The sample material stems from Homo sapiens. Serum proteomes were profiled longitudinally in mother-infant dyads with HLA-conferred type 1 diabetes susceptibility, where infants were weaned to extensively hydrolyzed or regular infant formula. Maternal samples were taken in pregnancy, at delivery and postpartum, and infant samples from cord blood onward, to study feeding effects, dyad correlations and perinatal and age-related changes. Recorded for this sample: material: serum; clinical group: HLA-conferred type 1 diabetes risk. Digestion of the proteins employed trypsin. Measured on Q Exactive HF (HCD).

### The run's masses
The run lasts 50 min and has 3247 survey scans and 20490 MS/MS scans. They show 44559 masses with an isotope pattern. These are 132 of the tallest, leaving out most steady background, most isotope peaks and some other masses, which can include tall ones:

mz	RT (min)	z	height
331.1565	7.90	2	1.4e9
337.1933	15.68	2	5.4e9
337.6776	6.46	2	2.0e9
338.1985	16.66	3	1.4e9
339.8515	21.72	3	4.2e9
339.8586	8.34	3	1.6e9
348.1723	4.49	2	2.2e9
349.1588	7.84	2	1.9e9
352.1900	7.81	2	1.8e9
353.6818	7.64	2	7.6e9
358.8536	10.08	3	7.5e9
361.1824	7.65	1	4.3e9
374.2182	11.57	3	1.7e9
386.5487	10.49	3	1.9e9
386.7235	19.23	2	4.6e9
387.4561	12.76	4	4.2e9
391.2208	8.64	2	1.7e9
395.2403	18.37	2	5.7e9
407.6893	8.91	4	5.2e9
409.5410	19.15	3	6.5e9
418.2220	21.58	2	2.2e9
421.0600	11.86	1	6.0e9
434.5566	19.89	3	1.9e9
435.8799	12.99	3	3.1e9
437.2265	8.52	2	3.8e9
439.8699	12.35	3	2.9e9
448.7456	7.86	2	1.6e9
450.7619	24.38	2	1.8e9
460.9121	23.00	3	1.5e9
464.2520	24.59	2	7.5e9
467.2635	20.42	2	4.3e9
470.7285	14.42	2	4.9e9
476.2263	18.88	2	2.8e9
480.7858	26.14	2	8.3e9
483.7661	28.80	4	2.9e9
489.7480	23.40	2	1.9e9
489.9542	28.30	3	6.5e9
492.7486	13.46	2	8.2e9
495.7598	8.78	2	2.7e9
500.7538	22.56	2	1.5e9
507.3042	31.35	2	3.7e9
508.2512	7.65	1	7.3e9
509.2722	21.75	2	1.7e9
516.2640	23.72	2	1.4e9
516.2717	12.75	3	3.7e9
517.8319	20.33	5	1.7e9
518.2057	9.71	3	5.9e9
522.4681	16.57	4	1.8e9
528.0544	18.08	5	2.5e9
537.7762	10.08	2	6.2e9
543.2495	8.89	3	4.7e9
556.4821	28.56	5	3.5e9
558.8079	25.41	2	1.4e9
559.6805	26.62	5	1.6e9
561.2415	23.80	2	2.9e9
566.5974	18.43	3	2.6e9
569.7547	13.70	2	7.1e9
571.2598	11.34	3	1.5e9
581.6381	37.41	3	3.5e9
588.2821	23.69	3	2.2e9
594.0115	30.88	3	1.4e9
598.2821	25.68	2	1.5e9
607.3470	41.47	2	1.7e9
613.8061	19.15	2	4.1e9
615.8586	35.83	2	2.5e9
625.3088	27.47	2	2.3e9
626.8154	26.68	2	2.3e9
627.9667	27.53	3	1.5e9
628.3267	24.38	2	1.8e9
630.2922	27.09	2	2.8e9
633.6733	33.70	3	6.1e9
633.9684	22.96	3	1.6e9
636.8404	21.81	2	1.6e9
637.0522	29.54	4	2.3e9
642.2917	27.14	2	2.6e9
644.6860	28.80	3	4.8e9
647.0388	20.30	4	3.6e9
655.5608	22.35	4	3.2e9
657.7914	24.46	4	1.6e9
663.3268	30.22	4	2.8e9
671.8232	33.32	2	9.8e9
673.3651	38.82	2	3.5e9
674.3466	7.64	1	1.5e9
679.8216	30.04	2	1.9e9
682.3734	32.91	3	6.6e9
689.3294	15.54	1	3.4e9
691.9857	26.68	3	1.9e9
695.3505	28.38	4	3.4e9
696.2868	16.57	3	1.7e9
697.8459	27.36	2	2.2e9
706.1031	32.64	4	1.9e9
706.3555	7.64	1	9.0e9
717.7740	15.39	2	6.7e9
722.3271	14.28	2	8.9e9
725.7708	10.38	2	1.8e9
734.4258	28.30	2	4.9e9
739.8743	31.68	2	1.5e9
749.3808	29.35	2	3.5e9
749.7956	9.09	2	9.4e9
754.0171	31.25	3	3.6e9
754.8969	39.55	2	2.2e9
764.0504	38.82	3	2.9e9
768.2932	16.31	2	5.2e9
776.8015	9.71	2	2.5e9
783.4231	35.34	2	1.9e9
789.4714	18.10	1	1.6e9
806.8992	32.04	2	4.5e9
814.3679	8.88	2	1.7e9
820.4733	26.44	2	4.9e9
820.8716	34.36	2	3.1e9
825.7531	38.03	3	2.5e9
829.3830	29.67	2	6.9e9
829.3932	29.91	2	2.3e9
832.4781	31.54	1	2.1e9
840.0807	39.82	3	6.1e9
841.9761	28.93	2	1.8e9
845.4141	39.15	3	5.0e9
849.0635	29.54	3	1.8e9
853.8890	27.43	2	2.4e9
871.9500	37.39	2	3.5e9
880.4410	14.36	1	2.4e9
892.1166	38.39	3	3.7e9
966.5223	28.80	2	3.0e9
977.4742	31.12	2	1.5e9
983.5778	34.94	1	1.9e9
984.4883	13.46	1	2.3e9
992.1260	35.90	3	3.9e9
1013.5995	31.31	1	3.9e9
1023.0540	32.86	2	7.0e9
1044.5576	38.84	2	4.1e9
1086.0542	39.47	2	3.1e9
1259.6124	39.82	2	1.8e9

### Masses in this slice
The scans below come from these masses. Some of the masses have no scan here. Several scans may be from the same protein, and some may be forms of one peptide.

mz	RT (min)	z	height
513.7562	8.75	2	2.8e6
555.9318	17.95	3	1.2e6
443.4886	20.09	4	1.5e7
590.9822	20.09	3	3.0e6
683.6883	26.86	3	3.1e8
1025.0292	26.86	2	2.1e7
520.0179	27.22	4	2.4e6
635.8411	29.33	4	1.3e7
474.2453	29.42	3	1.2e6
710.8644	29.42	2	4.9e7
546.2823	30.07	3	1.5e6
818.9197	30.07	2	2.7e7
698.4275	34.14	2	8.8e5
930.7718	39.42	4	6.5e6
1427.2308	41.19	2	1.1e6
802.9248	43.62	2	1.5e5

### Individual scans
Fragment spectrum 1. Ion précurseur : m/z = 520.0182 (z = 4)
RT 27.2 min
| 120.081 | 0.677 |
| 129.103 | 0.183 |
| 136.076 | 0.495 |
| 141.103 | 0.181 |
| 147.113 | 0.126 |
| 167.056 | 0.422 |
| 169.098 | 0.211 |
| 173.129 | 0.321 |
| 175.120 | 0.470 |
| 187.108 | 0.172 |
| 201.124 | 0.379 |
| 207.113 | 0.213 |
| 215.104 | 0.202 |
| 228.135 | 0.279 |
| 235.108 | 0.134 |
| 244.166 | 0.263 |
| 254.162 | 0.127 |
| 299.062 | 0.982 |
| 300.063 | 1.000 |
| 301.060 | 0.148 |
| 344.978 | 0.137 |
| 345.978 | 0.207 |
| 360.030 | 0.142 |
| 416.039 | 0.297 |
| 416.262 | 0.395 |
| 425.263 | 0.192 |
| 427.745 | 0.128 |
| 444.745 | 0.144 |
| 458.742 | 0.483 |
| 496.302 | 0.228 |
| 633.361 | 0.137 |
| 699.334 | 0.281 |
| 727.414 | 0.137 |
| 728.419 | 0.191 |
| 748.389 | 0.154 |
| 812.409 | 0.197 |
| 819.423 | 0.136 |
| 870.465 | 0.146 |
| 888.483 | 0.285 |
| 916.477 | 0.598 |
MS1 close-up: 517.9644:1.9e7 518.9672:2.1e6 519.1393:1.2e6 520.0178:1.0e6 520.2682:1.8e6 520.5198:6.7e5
Peak labels: 175.120: y1 | 425.263: y3 | 496.302: y4 | 633.361: y5 | 748.389: y6 | 819.423: y7 | 916.477: y8 | 458.742: y8++ | 215.104: b2 | 187.108: a2 | 120.081: F immonium
Proposed peptides:
  VDLSFSPSQSLPAS(fo)HAHLR (40%)
  anything else (60%)
Source protein: Alpha-2-macroglobulin (A2M, P01023), if the peptide is right

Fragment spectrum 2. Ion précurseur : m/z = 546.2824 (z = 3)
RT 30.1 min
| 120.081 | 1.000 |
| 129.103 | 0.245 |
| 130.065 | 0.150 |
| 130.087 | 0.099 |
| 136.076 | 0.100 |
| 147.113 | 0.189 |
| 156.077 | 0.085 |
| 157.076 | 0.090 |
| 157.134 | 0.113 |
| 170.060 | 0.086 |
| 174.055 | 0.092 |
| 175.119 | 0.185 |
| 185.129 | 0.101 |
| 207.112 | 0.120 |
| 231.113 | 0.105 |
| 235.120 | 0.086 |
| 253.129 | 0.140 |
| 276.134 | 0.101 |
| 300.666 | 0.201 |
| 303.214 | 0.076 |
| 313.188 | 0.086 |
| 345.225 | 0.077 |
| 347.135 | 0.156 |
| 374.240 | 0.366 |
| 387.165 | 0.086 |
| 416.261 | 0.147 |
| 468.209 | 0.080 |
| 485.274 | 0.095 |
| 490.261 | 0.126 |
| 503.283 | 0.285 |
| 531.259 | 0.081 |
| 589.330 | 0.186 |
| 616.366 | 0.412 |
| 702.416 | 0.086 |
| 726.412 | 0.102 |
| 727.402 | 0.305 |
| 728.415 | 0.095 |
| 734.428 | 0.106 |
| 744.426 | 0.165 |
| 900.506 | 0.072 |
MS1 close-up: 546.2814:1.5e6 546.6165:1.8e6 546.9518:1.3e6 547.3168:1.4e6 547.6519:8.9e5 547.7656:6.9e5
Peak labels: 147.113: y1 | 374.240: y4 | 503.283: y5 | 616.366: y6 | 744.426: y7 | 185.129: b2 | 313.188: b3 | 531.259: b4 | 129.103: y1-H2O | 130.087: y1-NH3 | 485.274: y5-H2O | 726.412: y7-H2O | 727.402: y7-NH3 | 157.134: a2 | 276.134: FQ internal | 347.135: QW(diox) internal | 120.081: F immonium
Proposed peptides:
  IAQW(diox)QSFQLEGGLK (90%)
Source protein: Alpha-2-macroglobulin (A2M, P01023)

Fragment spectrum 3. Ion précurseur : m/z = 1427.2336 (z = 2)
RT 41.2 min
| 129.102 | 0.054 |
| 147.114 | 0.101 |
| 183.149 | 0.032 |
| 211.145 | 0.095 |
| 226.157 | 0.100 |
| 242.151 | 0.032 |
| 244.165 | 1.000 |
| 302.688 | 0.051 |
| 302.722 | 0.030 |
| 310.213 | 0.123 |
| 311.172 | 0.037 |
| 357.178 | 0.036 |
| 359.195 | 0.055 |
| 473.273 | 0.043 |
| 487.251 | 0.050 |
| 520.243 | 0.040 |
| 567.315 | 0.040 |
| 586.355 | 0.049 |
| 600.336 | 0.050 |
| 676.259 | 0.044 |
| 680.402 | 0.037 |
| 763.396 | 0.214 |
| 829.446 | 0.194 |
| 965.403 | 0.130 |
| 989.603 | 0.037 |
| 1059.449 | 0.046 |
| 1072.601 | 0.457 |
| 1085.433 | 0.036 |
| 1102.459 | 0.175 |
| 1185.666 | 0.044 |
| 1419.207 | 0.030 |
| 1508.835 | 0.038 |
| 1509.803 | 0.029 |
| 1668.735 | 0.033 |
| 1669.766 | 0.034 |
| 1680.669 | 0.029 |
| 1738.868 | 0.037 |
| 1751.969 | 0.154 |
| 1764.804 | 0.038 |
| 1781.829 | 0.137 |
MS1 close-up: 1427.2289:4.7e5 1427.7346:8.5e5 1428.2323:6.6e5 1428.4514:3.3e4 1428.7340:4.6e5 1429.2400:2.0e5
Peak labels: 147.114: y1 | 244.165: y2 | 359.195: y3 | 487.251: y4 | 600.336: y5 | 763.396: y6 | 1072.601: y9 | 1751.969: y15 | 242.151: b2 | 965.403: b8 | 1102.459: b9 | 1781.829: b15 | 129.102: y1-H2O | 226.157: y2-H2O | 311.172: b3-H2O | 1085.433: b9-NH3 | 1764.804: b15-NH3 | 183.149: PL-CO internal | 211.145: PL internal | 310.213: PLV internal | 357.178: LNE internal | 473.273: PLVY internal | 520.243: YIQD internal | 567.315: PLNEL internal | 586.355: PLVYI internal
Proposed peptides:
  (carb)-VVSMDENFHPLNELIPLVYIQDPK (40%)
  anything else (60%)
Source protein: Alpha-2-macroglobulin (A2M, P01023), if the peptide is right

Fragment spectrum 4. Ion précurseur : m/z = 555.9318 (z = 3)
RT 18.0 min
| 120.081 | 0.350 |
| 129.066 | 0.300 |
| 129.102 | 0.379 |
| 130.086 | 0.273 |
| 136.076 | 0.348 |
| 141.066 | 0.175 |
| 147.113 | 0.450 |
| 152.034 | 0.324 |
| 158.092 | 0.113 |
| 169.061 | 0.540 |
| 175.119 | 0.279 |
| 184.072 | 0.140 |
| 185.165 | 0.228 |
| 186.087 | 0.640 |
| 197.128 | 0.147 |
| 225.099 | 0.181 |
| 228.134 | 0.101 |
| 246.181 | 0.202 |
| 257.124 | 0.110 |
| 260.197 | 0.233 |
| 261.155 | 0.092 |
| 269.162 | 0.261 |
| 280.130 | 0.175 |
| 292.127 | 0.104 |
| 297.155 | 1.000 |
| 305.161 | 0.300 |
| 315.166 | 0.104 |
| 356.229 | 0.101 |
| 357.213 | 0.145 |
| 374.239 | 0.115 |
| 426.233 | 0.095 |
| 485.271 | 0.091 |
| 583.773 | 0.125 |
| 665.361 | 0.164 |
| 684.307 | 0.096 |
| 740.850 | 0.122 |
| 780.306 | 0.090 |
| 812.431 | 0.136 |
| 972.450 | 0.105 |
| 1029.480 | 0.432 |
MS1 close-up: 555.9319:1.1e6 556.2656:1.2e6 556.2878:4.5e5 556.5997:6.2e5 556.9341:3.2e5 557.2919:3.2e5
Peak labels: 147.113: y1 | 246.181: y2 | 374.239: y3 | 665.361: y5 | 812.431: y6 | 1029.480: y8 | 583.773: y9++ | 684.307: y11++ | 740.850: y12++ | 186.087: b2 | 129.102: y1-H2O | 130.086: y1-NH3 | 356.229: y3-H2O | 357.213: y3-NH3 | 485.271: y4-NH3 | 169.061: b2-NH3 | 158.092: a2 | 225.099: SH internal | 228.134: LN internal | 257.124: QQ internal | 292.127: YQ internal | 297.155: LNS-H2O internal | 315.166: LNS internal | 120.081: F immonium | 136.076: Y immonium
Proposed peptides:
  GQLNSHGC(cam)FYQQVK (99%)
Source protein: Alpha-2-macroglobulin (A2M, P01023)

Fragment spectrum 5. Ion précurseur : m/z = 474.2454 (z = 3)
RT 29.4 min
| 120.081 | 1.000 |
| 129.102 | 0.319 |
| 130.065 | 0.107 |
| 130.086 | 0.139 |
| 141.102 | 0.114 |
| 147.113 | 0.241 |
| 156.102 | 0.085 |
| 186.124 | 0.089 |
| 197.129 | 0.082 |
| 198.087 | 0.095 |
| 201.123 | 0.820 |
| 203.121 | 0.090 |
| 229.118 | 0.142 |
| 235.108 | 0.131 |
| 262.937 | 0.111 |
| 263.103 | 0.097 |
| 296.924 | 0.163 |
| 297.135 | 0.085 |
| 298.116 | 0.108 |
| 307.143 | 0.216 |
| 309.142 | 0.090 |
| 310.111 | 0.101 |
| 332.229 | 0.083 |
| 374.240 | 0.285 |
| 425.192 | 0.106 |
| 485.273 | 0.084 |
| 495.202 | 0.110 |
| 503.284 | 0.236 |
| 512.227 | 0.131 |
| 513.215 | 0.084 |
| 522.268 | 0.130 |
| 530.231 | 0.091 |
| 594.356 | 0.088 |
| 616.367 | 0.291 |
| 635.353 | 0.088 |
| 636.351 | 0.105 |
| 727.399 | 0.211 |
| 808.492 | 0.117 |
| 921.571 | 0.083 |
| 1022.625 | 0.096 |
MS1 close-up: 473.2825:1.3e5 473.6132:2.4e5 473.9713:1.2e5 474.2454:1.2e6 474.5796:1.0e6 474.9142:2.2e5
Compared with scan 2, the neutral mass is about 216.11 Da lighter. The peaks in common include that scan's y1, y4, y5 and y6.
Peak labels: 147.113: y1 | 374.240: y4 | 503.284: y5 | 616.367: y6 | 530.231: b4 | 129.102: y1-H2O | 130.086: y1-NH3 | 485.273: y5-H2O | 727.399: y7-NH3 | 297.135: b2-H2O | 298.116: b2-NH3 | 425.192: b3-H2O | 512.227: b4-H2O | 235.108: SF internal | 120.081: F immonium
Proposed peptides:
  QWQSFQLEGGLK (90%)
Source protein: Alpha-2-macroglobulin (A2M, P01023)

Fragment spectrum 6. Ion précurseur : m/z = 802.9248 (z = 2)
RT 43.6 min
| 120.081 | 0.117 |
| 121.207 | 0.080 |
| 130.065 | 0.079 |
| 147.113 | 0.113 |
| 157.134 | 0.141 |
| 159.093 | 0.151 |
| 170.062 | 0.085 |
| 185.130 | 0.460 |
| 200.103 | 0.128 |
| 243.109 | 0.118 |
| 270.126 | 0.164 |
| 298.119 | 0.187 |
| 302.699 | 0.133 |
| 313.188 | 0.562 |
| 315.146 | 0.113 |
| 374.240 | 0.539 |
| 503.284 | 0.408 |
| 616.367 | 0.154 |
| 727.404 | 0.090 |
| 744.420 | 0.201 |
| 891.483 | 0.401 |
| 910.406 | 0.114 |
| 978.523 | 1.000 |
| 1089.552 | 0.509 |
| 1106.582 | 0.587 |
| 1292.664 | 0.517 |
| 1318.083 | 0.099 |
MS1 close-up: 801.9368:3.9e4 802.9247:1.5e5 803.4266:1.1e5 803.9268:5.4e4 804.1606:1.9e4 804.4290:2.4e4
Compared with scan 2, this peptide measures about 31.99 Da lighter. Shared peaks include scan 2's b2, b3, y1, y4, y5, y6 and y7.
Peak labels: 147.113: y1 | 374.240: y4 | 503.284: y5 | 616.367: y6 | 744.420: y7 | 891.483: y8 | 978.523: y9 | 1106.582: y10 | 1292.664: y11 | 185.130: b2 | 313.188: b3 | 727.404: y7-NH3 | 1089.552: y10-NH3 | 157.134: a2 | 200.103: AQ internal | 315.146: QW internal | 120.081: F immonium | 159.093: W immonium
Proposed peptides:
  IAQWQSFQLEGGLK (99%)
Source protein: Alpha-2-macroglobulin (A2M, P01023)

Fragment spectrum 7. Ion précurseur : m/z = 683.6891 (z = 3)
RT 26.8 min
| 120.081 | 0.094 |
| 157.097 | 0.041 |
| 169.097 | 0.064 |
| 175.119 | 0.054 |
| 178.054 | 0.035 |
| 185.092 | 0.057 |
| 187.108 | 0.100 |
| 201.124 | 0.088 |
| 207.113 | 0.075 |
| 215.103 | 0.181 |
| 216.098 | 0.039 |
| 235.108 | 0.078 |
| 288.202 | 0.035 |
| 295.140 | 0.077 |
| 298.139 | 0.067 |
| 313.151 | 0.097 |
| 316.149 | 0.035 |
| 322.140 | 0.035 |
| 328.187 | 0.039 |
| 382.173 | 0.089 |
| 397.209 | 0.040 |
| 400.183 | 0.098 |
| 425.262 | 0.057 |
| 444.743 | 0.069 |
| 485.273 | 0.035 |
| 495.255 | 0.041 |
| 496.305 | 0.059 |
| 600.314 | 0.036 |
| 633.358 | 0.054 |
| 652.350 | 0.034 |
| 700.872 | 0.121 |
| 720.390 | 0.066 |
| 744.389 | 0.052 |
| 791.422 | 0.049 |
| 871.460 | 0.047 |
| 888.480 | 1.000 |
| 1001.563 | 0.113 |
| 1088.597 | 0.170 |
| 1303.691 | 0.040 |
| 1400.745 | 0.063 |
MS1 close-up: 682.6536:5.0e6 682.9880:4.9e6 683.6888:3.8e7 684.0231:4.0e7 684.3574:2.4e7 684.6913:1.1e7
Peak labels: 175.119: y1 | 288.202: y2 | 425.262: y3 | 496.305: y4 | 633.358: y5 | 720.390: y6 | 791.422: y7 | 888.480: y8 | 444.743: y8++ | 1001.563: y9 | 1088.597: y10 | 1303.691: y12 | 652.350: y12++ | 1400.745: y13 | 700.872: y13++ | 744.389: y14++ | 215.103: b2 | 328.187: b3 | 871.460: y8-NH3 | 600.314: y11-NH3++ | 397.209: b4-H2O | 187.108: a2 | 157.097: SP-CO internal | 169.097: PA internal | 185.092: SP internal | 201.124: LS internal | 207.113: SF-CO internal | 216.098: SQ internal | 235.108: SF internal | 295.140: PSQ-H2O internal | 298.139: DLS-H2O internal | 313.151: PSQ internal | 316.149: DLS internal | 322.140: SFS internal | 400.183: SPSQ internal | 120.081: F immonium
Proposed peptides:
  VDLSFSPSQSLPASHAHLR (99%)
Source protein: Alpha-2-macroglobulin (A2M, P01023)

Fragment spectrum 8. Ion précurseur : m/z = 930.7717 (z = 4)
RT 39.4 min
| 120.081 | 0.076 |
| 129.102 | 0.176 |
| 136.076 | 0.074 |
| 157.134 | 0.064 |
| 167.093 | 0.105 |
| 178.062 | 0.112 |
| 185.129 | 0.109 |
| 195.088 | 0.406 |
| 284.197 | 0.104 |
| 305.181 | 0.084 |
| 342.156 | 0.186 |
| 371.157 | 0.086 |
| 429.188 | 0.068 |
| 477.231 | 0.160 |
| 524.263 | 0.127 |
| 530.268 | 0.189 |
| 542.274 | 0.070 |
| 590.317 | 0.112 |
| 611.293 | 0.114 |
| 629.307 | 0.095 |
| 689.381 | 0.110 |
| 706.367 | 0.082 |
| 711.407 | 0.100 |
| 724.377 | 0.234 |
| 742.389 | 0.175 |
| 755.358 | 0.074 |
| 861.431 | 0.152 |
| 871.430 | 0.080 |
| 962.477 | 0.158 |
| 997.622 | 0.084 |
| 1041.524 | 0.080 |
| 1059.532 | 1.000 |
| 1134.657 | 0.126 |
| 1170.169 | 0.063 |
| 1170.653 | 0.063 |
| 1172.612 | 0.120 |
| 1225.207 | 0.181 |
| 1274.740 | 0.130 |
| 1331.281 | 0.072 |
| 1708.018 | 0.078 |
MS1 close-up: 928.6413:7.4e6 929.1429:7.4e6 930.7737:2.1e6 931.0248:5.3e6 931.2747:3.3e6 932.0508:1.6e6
Peak labels: 305.181: y3 | 477.231: y5 | 590.317: y6 | 689.381: y7 | 861.431: y9 | 962.477: y10 | 1059.532: y11 | 530.268: y11++ | 1172.612: y12 | 1134.657: y22++ | 1170.169: y23++ | 195.088: b2 | 342.156: b3 | 429.188: b4 | 542.274: b5 | 629.307: b6 | 742.389: b7 | 1225.207: b23++ | 1274.740: b24++ | 1331.281: b25++ | 129.102: y1-H2O | 1041.524: y11-H2O | 524.263: b5-H2O | 611.293: b6-H2O | 724.377: b7-H2O | 167.093: a2 | 157.134: IA-CO internal | 185.129: IA internal | 284.197: AVL internal | 371.157: PTGD internal | 120.081: F immonium | 136.076: Y immonium
Proposed peptides:
  GHFSISIPVKSDIAPVARLLIYAVLPTGDVIGDSAK (90%)
Source protein: Alpha-2-macroglobulin (A2M, P01023)

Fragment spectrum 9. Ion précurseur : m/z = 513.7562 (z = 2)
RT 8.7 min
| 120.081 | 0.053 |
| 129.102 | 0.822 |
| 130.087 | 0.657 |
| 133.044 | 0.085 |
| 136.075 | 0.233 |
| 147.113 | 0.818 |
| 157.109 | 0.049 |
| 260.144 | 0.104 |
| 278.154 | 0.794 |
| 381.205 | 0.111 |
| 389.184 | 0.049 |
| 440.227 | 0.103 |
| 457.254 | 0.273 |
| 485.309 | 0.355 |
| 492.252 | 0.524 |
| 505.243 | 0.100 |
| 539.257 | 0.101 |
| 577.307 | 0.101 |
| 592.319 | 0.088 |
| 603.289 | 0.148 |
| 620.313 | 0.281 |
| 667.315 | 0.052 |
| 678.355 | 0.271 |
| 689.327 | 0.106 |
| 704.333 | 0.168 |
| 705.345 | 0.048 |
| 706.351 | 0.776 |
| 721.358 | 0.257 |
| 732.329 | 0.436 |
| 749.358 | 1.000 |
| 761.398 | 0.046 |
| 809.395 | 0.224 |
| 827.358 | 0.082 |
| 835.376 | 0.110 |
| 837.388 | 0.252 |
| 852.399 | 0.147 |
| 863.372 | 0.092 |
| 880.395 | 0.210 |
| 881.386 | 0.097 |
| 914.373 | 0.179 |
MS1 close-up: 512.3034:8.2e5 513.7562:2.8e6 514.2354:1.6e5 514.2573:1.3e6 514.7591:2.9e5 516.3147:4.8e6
Peak labels: 147.113: y1 | 278.154: y2 | 457.254: b3 | 620.313: b4 | 749.358: b5 | 880.395: b6 | 129.102: y1-H2O | 130.087: y1-NH3 | 260.144: y2-H2O | 389.184: y3-H2O | 852.399: y6-H2O | 440.227: b3-NH3 | 603.289: b4-NH3 | 732.329: b5-NH3 | 863.372: b6-NH3 | 592.319: a4 | 721.358: a5 | 505.243: parent-NH3++ | 136.075: Y immonium
Proposed peptides:
  RK(carb)EYEMK (65%)
  (carb)-RKEYEMK (25%)
Localization is not certain.
Source protein: Alpha-2-macroglobulin (A2M, P01023) (or a close relative)

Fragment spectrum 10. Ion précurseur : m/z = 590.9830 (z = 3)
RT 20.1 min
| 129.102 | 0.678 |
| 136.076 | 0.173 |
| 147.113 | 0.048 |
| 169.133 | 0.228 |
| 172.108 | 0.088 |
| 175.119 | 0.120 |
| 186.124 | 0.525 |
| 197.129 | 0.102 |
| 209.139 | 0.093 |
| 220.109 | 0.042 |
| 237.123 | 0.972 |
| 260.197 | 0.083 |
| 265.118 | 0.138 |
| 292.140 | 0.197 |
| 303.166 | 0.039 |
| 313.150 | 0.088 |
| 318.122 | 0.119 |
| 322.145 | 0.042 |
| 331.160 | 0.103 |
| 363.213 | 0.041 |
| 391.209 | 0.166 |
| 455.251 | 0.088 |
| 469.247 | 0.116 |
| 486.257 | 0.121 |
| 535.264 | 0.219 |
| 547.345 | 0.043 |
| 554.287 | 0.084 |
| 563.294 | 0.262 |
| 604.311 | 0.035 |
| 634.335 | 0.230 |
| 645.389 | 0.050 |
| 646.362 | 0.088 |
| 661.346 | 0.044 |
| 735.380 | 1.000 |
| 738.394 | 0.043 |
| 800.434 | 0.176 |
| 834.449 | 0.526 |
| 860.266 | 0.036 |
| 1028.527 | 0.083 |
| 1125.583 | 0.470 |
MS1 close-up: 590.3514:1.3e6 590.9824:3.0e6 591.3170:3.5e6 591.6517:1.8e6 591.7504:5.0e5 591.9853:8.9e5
Peak labels: 175.119: y1 | 535.264: y4 | 634.335: y5 | 735.380: y6 | 834.449: y7 | 486.257: y8++ | 1028.527: y9 | 1125.583: y10 | 563.294: y10++ | 265.118: b2 | 646.362: b6 | 800.434: b8 | 469.247: b9++ | 318.122: y2-NH3 | 554.287: y10-H2O++ | 604.311: y11-NH3++ | 237.123: a2 | 169.133: PV-CO internal | 186.124: GK internal | 197.129: PV internal | 292.140: PGH internal | 391.209: VPGH internal | 136.076: Y immonium
Proposed peptides:
  TYGKPVPGHVTVSIC(cam)R (99%)
Source protein: Alpha-2-macroglobulin (A2M, P01023)

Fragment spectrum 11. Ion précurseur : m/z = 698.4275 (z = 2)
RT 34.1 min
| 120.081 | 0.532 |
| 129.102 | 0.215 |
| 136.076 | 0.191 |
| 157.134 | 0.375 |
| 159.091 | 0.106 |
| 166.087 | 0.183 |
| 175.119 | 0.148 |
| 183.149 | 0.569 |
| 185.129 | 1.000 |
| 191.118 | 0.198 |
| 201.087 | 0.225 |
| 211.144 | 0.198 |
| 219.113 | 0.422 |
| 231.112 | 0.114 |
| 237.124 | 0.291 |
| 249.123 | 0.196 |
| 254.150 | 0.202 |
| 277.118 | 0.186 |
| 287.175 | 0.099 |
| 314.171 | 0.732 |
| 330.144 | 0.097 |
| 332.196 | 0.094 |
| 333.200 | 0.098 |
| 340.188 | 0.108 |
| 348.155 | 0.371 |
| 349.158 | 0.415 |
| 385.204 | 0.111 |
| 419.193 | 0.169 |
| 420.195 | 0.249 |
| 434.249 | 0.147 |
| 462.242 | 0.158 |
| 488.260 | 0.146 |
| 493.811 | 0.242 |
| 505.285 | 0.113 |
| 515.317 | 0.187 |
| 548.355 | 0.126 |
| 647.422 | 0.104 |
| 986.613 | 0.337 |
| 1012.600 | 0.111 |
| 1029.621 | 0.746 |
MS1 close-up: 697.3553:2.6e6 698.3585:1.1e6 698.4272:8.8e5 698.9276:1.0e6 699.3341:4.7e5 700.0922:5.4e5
Peak labels: 175.119: y1 | 548.355: y4 | 647.422: y5 | 1029.621: y8 | 515.317: y8++ | 254.150: b3 | 1012.600: y8-NH3 | 129.102: a2 | 120.081: F immonium
Proposed peptides:
  GVPIPNK(carb)VIFIR (40%)
  anything else (60%)
Source protein: Alpha-2-macroglobulin (A2M, P01023), if the peptide is right

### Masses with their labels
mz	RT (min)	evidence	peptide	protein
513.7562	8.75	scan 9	RK(carb)EYEMK (site uncertain)	A2M (or a close relative)
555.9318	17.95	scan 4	GQLNSHGC(cam)FYQQVK	A2M
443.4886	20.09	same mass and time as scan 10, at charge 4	TYGKPVPGHVTVSIC(cam)R	A2M
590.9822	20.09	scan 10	TYGKPVPGHVTVSIC(cam)R	A2M
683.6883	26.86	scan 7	VDLSFSPSQSLPASHAHLR	A2M
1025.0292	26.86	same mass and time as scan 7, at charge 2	VDLSFSPSQSLPASHAHLR	A2M
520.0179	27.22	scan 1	VDLSFSPSQSLPAS(fo)HAHLR (only a guess)	A2M, if the peptide is right
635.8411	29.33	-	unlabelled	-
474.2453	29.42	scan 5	QWQSFQLEGGLK	A2M
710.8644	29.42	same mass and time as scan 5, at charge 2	QWQSFQLEGGLK	A2M
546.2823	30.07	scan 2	IAQW(diox)QSFQLEGGLK	A2M
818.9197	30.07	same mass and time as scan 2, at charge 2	IAQW(diox)QSFQLEGGLK	A2M
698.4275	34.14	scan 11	GVPIPNK(carb)VIFIR (only a guess)	A2M, if the peptide is right
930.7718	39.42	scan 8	GHFSISIPVKSDIAPVARLLIYAVLPTGDVIGDSAK	A2M
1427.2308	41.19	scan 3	(carb)-VVSMDENFHPLNELIPLVYIQDPK (only a guess)	A2M, if the peptide is right
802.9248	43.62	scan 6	IAQWQSFQLEGGLK	A2M

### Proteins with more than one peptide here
- Scans 2, 4, 5, 6, 7, 8, 9 and 10: 7 peptides of Alpha-2-macroglobulin (A2M, P01023). These scans cover residues 175-188, 255-270, 292-305, 313-319, 522-557 and 568-586 of its 1474 residues. 1 of the peptides could also come from a close relative. Scans 1, 3 and 11 may belong here too.